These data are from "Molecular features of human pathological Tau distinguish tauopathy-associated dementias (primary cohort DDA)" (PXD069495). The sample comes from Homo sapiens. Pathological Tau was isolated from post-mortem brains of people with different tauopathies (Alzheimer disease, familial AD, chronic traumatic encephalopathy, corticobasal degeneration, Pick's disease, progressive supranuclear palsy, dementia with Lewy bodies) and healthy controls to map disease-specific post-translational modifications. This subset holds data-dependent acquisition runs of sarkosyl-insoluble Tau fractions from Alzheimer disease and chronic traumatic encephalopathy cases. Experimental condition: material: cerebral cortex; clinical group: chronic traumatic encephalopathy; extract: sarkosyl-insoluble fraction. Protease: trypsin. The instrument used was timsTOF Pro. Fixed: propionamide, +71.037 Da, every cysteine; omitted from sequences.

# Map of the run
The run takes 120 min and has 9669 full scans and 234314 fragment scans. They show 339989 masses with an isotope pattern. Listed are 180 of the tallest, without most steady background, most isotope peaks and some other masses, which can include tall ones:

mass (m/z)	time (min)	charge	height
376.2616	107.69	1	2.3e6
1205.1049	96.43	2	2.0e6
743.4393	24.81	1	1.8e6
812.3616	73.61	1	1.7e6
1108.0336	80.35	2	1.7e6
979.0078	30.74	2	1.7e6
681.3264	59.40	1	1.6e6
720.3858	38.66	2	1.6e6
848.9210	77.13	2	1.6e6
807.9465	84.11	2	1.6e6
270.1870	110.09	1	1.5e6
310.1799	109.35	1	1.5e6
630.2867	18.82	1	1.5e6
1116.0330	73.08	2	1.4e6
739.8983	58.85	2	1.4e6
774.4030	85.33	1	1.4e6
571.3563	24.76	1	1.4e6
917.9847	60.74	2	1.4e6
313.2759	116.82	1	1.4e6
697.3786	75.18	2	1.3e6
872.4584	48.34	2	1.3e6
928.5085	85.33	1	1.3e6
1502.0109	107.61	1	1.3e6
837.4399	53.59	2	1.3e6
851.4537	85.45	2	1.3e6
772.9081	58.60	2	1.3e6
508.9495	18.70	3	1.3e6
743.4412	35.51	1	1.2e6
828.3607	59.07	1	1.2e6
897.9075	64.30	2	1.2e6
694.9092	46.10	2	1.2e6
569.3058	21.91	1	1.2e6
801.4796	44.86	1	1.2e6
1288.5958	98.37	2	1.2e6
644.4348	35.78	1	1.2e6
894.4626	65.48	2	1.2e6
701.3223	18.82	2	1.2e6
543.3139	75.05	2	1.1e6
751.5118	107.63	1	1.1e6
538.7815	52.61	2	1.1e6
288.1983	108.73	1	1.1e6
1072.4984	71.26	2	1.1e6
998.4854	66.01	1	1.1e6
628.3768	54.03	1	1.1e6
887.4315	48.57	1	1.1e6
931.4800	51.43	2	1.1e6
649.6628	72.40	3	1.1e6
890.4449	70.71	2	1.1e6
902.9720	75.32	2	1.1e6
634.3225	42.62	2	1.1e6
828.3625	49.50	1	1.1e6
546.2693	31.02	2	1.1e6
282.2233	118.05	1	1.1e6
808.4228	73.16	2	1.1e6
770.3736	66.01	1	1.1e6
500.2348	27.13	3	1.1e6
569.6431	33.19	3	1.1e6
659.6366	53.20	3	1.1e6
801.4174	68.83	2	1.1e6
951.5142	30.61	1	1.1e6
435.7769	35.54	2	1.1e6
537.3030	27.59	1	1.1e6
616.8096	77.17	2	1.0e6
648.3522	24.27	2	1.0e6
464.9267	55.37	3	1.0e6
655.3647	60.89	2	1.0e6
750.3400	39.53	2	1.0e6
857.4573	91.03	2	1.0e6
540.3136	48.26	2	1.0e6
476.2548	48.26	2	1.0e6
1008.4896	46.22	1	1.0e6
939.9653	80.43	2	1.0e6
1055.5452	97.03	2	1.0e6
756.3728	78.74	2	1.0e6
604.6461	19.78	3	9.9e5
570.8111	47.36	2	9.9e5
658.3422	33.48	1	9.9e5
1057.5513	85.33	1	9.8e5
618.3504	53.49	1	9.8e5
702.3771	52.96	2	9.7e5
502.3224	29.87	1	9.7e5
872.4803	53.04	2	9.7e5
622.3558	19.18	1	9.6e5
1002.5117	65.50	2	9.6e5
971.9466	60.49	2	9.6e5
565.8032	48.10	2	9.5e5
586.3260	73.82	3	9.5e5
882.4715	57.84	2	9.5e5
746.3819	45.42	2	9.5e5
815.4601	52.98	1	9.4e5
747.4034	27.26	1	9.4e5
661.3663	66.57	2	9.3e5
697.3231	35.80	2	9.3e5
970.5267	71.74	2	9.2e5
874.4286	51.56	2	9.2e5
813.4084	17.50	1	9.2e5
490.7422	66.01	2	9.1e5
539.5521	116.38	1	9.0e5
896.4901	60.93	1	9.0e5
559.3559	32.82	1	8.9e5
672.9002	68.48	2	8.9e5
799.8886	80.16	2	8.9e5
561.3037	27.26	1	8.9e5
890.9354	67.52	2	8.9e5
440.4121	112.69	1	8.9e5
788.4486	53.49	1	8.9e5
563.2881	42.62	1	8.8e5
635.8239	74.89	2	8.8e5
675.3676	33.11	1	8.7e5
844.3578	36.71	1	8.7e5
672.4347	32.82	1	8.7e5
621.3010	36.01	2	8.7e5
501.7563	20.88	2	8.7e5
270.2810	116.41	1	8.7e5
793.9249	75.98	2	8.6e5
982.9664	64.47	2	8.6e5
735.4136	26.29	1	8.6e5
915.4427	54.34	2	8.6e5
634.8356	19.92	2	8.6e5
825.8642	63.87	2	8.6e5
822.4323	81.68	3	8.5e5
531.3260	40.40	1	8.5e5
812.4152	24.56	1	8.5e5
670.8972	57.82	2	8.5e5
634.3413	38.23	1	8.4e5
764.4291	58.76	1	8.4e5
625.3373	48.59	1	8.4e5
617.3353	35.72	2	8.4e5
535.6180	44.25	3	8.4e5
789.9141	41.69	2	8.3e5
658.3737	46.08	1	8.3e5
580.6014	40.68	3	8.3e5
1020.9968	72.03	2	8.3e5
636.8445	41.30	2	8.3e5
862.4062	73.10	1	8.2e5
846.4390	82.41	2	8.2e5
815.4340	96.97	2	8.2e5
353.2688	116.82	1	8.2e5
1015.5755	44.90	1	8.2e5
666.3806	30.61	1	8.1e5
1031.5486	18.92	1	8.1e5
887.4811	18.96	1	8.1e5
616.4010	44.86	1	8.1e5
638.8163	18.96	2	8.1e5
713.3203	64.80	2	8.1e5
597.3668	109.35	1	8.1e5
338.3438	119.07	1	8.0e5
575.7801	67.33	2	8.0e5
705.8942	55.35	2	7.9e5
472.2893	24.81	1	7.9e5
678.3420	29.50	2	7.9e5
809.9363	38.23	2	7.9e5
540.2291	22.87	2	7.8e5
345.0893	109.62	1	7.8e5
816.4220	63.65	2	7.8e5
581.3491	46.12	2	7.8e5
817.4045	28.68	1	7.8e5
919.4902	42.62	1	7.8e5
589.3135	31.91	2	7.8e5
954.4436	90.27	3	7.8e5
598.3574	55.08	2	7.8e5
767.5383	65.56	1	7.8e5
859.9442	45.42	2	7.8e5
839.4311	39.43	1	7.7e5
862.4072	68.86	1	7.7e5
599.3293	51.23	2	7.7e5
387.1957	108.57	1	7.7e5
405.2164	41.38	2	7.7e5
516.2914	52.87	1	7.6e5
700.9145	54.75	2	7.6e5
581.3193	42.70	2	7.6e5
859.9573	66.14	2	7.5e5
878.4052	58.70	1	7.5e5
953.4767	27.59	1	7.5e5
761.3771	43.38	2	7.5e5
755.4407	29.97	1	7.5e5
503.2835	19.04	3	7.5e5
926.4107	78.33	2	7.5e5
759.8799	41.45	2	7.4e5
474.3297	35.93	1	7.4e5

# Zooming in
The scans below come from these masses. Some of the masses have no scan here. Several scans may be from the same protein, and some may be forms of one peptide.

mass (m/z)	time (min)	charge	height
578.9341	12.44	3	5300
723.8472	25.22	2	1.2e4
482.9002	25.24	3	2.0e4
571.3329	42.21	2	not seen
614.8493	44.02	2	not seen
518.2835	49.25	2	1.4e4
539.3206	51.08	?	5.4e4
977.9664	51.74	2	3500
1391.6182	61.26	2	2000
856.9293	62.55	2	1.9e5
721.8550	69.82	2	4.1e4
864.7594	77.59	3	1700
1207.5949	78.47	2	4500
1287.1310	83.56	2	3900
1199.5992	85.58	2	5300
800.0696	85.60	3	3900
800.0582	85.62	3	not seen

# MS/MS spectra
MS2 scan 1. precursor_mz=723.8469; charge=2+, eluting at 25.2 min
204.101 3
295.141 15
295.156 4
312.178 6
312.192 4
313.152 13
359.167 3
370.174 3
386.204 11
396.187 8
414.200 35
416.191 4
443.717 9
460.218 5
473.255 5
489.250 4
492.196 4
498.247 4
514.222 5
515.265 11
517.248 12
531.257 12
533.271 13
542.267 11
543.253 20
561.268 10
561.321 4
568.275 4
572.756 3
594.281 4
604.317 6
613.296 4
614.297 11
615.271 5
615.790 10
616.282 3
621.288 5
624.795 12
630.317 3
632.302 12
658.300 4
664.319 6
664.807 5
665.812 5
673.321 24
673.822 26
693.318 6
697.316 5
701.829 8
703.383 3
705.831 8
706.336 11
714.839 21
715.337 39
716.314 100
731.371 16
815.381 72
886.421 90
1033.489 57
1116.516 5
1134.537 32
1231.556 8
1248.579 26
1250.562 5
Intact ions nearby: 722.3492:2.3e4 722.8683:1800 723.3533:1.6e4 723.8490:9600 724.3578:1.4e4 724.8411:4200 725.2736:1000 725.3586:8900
Fragment matches:
295.141	b3-H2O
295.156	y2-NH3
312.178	y2
313.152	b3
386.204	a4
396.187	b4-H2O
414.200	b4
443.717	y7^2+
460.218	int(PNTF)
517.248	y8^2+
531.257	int(PNTFA)
533.271	a5
542.267	y4
543.253	b5-H2O
561.268	b5
614.297	b6-H2O
615.271	b6-NH3
615.790	y10-H2O^2+
616.282	y10-NH3^2+
624.795	y10^2+
632.302	b6
664.319	y11-H2O^2+
664.807	y11-NH3^2+
673.321	y11^2+
673.822	y11^2+ iso1
703.383	a7
714.839	parent-H2O^2+
715.337	parent-NH3^2+
716.314	y5
731.371	b7
815.381	y6
886.421	y7
1033.489	y8
1116.516	y9-H2O
1134.537	y9
1231.556	y10-NH3
1248.579	y10
Ranked matches:
1) TPNTFAVCTEHR - very high, 99%

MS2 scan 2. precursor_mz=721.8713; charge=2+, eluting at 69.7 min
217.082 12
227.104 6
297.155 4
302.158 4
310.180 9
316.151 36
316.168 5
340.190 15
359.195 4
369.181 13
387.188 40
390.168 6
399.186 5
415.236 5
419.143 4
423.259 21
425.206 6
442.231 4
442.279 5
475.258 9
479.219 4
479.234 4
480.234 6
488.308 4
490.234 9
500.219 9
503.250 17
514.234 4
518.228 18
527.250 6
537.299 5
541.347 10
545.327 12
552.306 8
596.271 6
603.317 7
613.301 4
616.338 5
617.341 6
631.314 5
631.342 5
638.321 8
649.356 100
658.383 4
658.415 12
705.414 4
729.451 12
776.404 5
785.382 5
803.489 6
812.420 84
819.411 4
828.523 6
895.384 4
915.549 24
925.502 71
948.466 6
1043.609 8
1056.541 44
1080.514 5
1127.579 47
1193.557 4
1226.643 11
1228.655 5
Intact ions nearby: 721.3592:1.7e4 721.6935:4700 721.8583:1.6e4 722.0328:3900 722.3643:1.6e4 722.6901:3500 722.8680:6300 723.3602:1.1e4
Fragment matches:
217.082	b2
227.104	int(PE)
310.180	y2
316.151	b3
316.168	int(AML)
340.190	int(PEL)
359.195	a4
369.181	b4-H2O
387.188	b4
390.168	int(YPE)
415.236	int(VAML)
423.259	y3
479.234	int(AMLY)
490.234	a5
500.219	b5-H2O
503.250	int(LYPE)
518.228	b5
552.306	y4
603.317	a6
613.301	b6-H2O
631.314	b6
631.342	y5-H2O
649.356	y5
812.420	y6
925.502	y7
1056.541	y8
1127.579	y9
1226.643	y10
Ranked matches:
1) SEVAMLYPELYK - very high, 99%

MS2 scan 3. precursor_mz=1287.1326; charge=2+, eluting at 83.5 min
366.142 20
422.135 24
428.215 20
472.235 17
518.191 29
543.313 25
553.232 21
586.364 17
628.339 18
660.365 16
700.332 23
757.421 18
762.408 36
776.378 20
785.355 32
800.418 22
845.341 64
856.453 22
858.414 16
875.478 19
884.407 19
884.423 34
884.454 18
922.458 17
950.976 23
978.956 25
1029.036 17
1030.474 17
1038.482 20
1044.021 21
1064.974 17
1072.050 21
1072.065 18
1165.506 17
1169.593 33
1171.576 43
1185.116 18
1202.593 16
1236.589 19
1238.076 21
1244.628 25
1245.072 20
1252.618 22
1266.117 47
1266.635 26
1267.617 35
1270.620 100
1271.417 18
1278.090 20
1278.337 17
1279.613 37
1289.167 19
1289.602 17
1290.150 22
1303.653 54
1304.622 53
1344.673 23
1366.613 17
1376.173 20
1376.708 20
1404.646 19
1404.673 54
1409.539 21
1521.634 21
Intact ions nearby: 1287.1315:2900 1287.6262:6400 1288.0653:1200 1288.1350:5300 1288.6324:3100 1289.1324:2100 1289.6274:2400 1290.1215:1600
Fragment matches:
518.191	b5
660.365	y6
757.421	y7
785.355	b8
884.423	b9
1038.482	b11-H2O
1072.050	y21^2+
1169.593	b12
1252.618	b13-H2O
1270.620	b13
1303.653	y12
1404.673	y13
Ranked matches:
1) DPSMSPLGVATLTPSSTCPSLVEGR - high, 90%

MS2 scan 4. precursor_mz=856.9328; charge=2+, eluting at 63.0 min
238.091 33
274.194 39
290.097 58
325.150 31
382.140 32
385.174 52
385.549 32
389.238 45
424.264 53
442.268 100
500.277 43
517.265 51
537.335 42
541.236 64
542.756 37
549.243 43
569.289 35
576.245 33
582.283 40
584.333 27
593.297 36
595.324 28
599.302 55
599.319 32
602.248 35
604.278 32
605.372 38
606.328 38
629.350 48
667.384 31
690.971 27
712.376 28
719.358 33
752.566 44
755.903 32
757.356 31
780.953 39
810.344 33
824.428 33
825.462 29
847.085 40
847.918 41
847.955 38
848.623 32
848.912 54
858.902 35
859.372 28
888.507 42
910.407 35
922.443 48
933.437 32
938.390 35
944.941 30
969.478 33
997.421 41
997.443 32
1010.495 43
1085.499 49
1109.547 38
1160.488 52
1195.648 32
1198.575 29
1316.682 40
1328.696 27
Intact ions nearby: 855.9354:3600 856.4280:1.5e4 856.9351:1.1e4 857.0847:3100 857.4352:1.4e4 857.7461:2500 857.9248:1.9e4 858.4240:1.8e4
Fragment matches:
290.097	b3
385.174	b4-H2O
389.238	y3
500.277	y4-H2O
542.756	y8^2+
599.302	y9^2+
629.350	b6
712.376	y11^2+
719.358	b12^2+
755.903	y12^2+
847.918	parent-H2O^2+
969.478	y7
Ranked matches:
1) SDSLILDHQWELEK - very high, 99%

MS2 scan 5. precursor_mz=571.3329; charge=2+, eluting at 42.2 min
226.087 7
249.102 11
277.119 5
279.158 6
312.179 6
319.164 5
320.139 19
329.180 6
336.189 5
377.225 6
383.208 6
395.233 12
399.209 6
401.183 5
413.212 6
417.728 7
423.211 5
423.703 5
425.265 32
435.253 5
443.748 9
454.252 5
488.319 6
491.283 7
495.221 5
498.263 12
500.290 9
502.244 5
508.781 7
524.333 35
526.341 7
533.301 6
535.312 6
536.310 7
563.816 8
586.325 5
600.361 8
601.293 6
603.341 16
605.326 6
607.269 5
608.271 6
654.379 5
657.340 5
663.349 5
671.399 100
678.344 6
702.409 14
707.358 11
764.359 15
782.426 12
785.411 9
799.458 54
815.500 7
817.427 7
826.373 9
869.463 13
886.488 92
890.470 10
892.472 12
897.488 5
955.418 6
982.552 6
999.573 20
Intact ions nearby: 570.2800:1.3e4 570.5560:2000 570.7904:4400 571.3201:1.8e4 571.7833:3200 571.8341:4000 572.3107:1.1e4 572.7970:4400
Fragment matches:
312.179	y2
329.180	int(LSQ)
425.265	y3
443.748	y7^2+
491.283	y8-H2O^2+
500.290	y8^2+
524.333	y4
601.293	b6-NH3
654.379	y5-NH3
671.399	y5
782.426	y6-NH3
799.458	y6
869.463	y7-NH3
886.488	y7
982.552	y8-NH3
999.573	y8
Ranked matches:
1) AALSQFVIHR - very high, 99%

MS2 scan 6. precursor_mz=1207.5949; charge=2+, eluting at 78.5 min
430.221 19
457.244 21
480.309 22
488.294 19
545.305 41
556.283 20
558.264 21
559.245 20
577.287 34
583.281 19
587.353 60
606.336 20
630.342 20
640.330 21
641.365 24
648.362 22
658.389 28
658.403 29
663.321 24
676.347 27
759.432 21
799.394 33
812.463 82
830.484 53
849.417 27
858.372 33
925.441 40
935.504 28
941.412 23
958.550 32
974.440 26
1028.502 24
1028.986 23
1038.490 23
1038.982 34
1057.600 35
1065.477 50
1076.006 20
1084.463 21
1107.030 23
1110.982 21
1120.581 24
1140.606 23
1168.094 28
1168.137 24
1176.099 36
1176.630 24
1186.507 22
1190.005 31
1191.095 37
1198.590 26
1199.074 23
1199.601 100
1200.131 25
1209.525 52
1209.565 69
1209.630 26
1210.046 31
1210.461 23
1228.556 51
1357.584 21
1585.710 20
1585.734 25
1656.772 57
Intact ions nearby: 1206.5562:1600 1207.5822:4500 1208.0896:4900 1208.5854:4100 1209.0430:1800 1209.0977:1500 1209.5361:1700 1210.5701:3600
Fragment matches:
457.244	b4-NH3
587.353	b5
606.336	y5
641.365	b6-NH3
658.389	b6
759.432	b7
812.463	b8-H2O
830.484	b8
849.417	y7
958.550	b9
1057.600	b10
1065.477	y9
1076.006	y19-NH3^2+
1198.590	parent-H2O^2+
1199.074	parent-NH3^2+
1228.556	y10
1357.584	y11
Ranked matches:
1) FVLNLATAQVEYSEDQQAM[Oxidation]LK - very high, 99%

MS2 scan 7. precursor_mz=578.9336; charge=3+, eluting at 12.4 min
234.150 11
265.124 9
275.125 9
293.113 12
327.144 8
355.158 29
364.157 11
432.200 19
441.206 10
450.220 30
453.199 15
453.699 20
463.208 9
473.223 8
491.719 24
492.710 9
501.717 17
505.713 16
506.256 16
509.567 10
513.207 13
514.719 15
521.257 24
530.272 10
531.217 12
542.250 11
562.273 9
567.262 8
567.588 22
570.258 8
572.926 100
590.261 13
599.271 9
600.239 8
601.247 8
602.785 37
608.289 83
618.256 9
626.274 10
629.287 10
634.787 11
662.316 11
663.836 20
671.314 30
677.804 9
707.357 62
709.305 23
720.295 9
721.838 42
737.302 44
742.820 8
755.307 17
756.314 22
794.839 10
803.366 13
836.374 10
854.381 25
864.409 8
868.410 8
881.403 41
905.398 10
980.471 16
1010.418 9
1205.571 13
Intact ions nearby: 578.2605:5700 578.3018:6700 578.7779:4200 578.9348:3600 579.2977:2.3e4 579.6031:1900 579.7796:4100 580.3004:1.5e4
Fragment matches:
293.113	b2
432.200	y8-H2O^2+
441.206	y8^2+
450.220	y4
463.208	int(THSH)
505.713	b8-H2O^2+
513.207	b4-H2O
514.719	b8^2+
521.257	y5
531.217	b4
572.926	parent-H2O^3+
590.261	a5
600.239	b5-H2O
602.785	y11^2+
608.289	y6
618.256	b5
662.316	y12-H2O^2+
671.314	y12^2+
707.357	y7
721.838	y13^2+
737.302	b6-H2O
755.307	b6
794.839	b14^2+
803.366	y14^2+
836.374	b7-H2O
854.381	b7
881.403	y8
980.471	y9
1010.418	b8-H2O
Ranked matches:
1) EYTHSHVCVSASESK - very high, 99%

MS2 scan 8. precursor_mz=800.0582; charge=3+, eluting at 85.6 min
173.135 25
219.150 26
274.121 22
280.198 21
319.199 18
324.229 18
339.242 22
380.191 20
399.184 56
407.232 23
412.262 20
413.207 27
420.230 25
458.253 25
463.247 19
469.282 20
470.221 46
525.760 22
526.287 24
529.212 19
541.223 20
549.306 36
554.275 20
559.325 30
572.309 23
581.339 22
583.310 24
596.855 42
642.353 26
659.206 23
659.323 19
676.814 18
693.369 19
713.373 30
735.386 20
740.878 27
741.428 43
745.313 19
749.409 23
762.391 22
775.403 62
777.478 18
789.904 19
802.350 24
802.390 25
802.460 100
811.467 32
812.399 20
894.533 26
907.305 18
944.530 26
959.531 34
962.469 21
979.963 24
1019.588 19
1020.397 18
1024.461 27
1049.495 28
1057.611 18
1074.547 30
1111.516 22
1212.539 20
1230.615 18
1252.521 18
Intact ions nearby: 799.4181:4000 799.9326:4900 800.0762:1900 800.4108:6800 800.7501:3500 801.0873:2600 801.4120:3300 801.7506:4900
Fragment matches:
219.150	a2
741.428	b7-H2O
962.469	y8
1049.495	y9
1057.611	b10
1212.539	y10
Ranked matches:
1) FVLNLATAQVEYSEDQQAMLK - low, 60%

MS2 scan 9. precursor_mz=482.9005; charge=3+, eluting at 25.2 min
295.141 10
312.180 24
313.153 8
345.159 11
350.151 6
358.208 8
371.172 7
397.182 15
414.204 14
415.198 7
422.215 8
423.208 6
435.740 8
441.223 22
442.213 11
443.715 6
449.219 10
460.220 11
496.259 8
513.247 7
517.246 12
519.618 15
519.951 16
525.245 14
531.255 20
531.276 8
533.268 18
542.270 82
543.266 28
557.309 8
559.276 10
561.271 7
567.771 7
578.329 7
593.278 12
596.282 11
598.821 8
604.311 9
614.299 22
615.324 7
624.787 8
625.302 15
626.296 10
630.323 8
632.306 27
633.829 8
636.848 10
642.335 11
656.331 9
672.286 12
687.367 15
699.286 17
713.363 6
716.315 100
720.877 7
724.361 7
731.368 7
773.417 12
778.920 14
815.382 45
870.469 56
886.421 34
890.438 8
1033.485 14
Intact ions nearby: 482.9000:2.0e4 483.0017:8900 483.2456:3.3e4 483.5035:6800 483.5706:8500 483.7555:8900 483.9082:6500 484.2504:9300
Same neutral mass as scan 1, in a different charge state and at about the same time. Shared peaks include scan 1's y4, y5, y6, y7, y7^2+, y8, y8^2+ and y10^2+.
Fragment matches:
295.141	b3-H2O
312.180	y2
313.153	b3
345.159	int(AVC)
350.151	y5-NH3^2+
414.204	b4
423.208	y3-H2O
441.223	y3
443.715	y7^2+
449.219	y11^3+
460.220	int(PNTF)
517.246	y8^2+
525.245	y4-NH3
531.255	int(PNTFA)
542.270	y4
543.266	b5-H2O
561.271	b5
567.771	y9^2+
604.311	a6
614.299	b6-H2O
624.787	y10^2+
630.323	int(PNTFAV)
632.306	b6
699.286	y5-NH3
713.363	b7-H2O
716.315	y5
731.368	b7
815.382	y6
886.421	y7
1033.485	y8
Ranked matches:
1) TPNTFAVCTEHR - very high, 98%

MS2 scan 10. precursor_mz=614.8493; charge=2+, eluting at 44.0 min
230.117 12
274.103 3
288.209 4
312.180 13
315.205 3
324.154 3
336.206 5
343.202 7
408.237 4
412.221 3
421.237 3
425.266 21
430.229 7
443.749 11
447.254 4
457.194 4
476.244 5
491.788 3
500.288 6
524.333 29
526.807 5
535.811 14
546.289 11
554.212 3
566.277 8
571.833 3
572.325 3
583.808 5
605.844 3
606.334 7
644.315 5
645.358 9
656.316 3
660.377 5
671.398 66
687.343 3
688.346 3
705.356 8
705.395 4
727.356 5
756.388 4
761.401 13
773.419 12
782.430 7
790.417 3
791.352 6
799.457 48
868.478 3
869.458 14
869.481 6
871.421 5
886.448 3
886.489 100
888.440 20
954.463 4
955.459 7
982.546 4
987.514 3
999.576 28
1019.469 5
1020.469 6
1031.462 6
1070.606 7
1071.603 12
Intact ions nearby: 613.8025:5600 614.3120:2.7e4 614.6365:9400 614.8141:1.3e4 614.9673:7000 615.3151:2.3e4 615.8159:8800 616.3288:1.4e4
Against scan 5, this peptide measures about 87.03 Da heavier. Recurring here: scan 5's y3, y4, y5, y6, y7, y7^2+, y8 and y8^2+.
Fragment matches:
230.117	b3
312.180	y2
315.205	a4
336.206	y5^2+
343.202	b4
408.237	y3-NH3
412.221	b5-H2O
425.266	y3
430.229	b5
443.749	y7^2+
500.288	y8^2+
524.333	y4
526.807	y9-H2O^2+
535.811	y9^2+
605.844	parent-H2O^2+
606.334	parent-NH3^2+
671.398	y5
687.343	b7-H2O
705.356	b7
782.430	y6-NH3
799.457	y6
868.478	y7-H2O
869.458	y7-NH3
886.489	y7
982.546	y8-NH3
999.576	y8
1070.606	y9
Ranked matches:
1) SAALSQFVIHR - very high, 99%

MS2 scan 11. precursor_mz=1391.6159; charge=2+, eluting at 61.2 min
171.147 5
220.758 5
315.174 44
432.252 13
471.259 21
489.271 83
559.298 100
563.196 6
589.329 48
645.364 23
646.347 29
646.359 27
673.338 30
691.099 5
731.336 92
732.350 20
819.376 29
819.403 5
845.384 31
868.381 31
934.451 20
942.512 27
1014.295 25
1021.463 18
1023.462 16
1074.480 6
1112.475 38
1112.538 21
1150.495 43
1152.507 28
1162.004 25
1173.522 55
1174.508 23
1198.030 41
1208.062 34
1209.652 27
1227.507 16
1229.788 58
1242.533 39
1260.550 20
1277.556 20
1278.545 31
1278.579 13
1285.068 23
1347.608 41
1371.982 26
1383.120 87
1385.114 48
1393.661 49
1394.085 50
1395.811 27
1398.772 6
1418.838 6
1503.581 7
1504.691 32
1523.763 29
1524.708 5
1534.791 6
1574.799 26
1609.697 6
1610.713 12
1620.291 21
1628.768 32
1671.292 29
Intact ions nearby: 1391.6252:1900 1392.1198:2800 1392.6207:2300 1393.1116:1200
Fragment matches:
432.252	y4
471.259	y5-H2O
489.271	y5
559.298	b5
645.364	y7
731.336	b7
819.403	y8
845.384	b9
1021.463	y10
1112.475	y22^2+
1150.495	y11
1162.004	y23^2+
1173.522	b12
1242.533	b13-H2O
1260.550	b13
1278.579	y12
1383.120	parent-NH3^2+
1504.691	b15
1609.697	y15
1610.713	y15 iso1
Ranked matches:
1) LTCAVGDGGNDVSMIQESDCGVGVEGK - very high, 99%

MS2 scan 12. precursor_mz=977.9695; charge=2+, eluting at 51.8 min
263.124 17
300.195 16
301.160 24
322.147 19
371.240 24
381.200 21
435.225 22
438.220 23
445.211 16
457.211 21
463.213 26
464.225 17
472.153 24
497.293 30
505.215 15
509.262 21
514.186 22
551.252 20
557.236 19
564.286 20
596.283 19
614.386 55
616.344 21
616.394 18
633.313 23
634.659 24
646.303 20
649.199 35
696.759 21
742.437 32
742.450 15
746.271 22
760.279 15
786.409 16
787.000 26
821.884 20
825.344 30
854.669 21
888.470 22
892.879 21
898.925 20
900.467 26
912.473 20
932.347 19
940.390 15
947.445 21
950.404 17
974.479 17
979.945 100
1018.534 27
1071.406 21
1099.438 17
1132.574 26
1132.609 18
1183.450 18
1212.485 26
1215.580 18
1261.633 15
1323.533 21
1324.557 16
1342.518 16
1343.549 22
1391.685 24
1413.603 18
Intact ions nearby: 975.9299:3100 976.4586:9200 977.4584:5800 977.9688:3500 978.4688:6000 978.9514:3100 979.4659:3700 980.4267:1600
Fragment matches:
435.225	b4
614.386	y6
742.450	y7
898.925	y15^2+
1323.533	b11-H2O
1391.685	y12
Ranked matches:
1) SAYIEMENCTQPAVVTK - moderate, 75%

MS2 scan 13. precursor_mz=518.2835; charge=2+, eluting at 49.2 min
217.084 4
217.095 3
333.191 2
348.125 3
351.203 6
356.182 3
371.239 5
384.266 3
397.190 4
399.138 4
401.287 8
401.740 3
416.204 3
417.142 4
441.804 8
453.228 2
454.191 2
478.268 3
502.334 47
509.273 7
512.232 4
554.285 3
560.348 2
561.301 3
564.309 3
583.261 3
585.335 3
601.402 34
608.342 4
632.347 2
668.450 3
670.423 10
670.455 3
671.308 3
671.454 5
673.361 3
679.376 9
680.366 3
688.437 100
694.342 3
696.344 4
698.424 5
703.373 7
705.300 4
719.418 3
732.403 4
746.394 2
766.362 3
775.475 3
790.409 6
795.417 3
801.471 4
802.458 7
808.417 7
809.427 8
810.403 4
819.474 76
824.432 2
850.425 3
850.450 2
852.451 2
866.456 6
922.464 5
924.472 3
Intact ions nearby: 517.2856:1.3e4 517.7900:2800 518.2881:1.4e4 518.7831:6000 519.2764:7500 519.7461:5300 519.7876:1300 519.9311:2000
Fragment matches:
217.084	b2
348.125	b3
401.287	y3
417.142	b4-H2O
502.334	y4
509.273	parent-H2O^2+
601.402	y5
670.423	y6-H2O
688.437	y6
801.471	y7-H2O
819.474	y7
Ranked matches:
1) SEMSVTLLR - very high, 99%

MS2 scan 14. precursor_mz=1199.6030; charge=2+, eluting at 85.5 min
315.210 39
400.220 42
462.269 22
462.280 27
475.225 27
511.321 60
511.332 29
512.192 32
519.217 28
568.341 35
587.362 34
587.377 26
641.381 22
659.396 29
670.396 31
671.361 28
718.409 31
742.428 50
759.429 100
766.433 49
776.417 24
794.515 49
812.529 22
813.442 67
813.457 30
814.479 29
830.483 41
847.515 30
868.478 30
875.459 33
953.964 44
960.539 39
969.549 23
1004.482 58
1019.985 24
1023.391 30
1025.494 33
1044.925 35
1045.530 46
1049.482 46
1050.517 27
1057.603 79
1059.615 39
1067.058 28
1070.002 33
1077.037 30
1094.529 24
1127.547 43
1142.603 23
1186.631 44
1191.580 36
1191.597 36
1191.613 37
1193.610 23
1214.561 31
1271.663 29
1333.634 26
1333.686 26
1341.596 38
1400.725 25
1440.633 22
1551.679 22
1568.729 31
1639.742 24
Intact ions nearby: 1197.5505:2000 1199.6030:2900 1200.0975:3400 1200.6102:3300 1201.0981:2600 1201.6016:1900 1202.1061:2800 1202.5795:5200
Compared with scan 6, this peptide measures about 15.98 Da lighter. Shared peaks include that scan's b5, b7, b8 and b10. Moved by the same mass: that scan's y9 to 1049.482, y11 to 1341.596.
Fragment matches:
462.269	y4
587.362	b5
742.428	b7-NH3
759.429	b7
813.457	b8-NH3
830.483	b8
953.964	y17-H2O^2+
1019.985	y18^2+
1049.482	y9
1057.603	b10
1186.631	b11
1341.596	y11
1440.633	y12
1551.679	y13-NH3
1568.729	y13
1639.742	y14
Ranked matches:
1) FVLNLATAQVEYSEDQQAMLK - high, 90%

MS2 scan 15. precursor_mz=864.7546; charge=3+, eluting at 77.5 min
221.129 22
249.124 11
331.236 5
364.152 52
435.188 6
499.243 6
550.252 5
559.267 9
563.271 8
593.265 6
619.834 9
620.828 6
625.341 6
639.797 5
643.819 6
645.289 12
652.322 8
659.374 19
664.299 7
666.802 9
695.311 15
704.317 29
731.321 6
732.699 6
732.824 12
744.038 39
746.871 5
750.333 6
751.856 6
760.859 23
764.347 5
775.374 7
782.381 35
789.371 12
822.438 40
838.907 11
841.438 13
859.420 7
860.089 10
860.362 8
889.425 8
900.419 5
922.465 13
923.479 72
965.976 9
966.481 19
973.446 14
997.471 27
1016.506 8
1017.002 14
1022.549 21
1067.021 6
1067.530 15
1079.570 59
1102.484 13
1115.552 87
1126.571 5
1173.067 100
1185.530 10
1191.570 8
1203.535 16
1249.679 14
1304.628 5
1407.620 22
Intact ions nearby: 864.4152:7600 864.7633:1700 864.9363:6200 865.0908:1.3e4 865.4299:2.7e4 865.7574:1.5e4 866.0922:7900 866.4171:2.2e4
Fragment matches: nothing assigned
Ranked matches: not identified

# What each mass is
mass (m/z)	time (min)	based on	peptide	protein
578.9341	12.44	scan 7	EYTHSHVCVSASESK	KIF1A
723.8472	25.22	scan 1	TPNTFAVCTEHR	KIF1A
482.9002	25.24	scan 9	TPNTFAVCTEHR	KIF1A
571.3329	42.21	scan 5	AALSQFVIHR	ATP9A
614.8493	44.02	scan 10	SAALSQFVIHR	ATP9A
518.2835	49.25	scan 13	SEMSVTLLR	KIF1A
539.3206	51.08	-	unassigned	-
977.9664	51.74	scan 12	SAYIEMENCTQPAVVTK (uncertain)	KIF1A, if the peptide is right
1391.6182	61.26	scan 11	LTCAVGDGGNDVSMIQESDCGVGVEGK	ATP9A
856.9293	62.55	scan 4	SDSLILDHQWELEK	KIF1A
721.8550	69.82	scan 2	SEVAMLYPELYK	ATP9A
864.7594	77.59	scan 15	unassigned	-
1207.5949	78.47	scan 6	FVLNLATAQVEYSEDQQAM[Oxidation]LK	KIF1A
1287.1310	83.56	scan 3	DPSMSPLGVATLTPSSTCPSLVEGR	KIF1A
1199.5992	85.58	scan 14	FVLNLATAQVEYSEDQQAMLK	KIF1A
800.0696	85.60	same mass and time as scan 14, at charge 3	FVLNLATAQVEYSEDQQAMLK	KIF1A
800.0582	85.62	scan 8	FVLNLATAQVEYSEDQQAMLK (uncertain)	KIF1A, if the peptide is right

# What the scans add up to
- Scans 1, 3, 4, 6, 7, 9, 13 and 14: 6 peptides of Kinesin-like protein KIF1A (KIF1A, Q12756). These scans cover residues 1368-1381, 1466-1480, 1482-1515 and 1617-1649 of its 1690 residues. Scans 8 and 12 may belong here too.
- Scans 2, 5, 10 and 11: 4 peptides of Probable phospholipid-transporting ATPase IIA (ATP9A, O75110). These scans cover residues 779-805, 839-849 and 900-911 of its 1047 residues.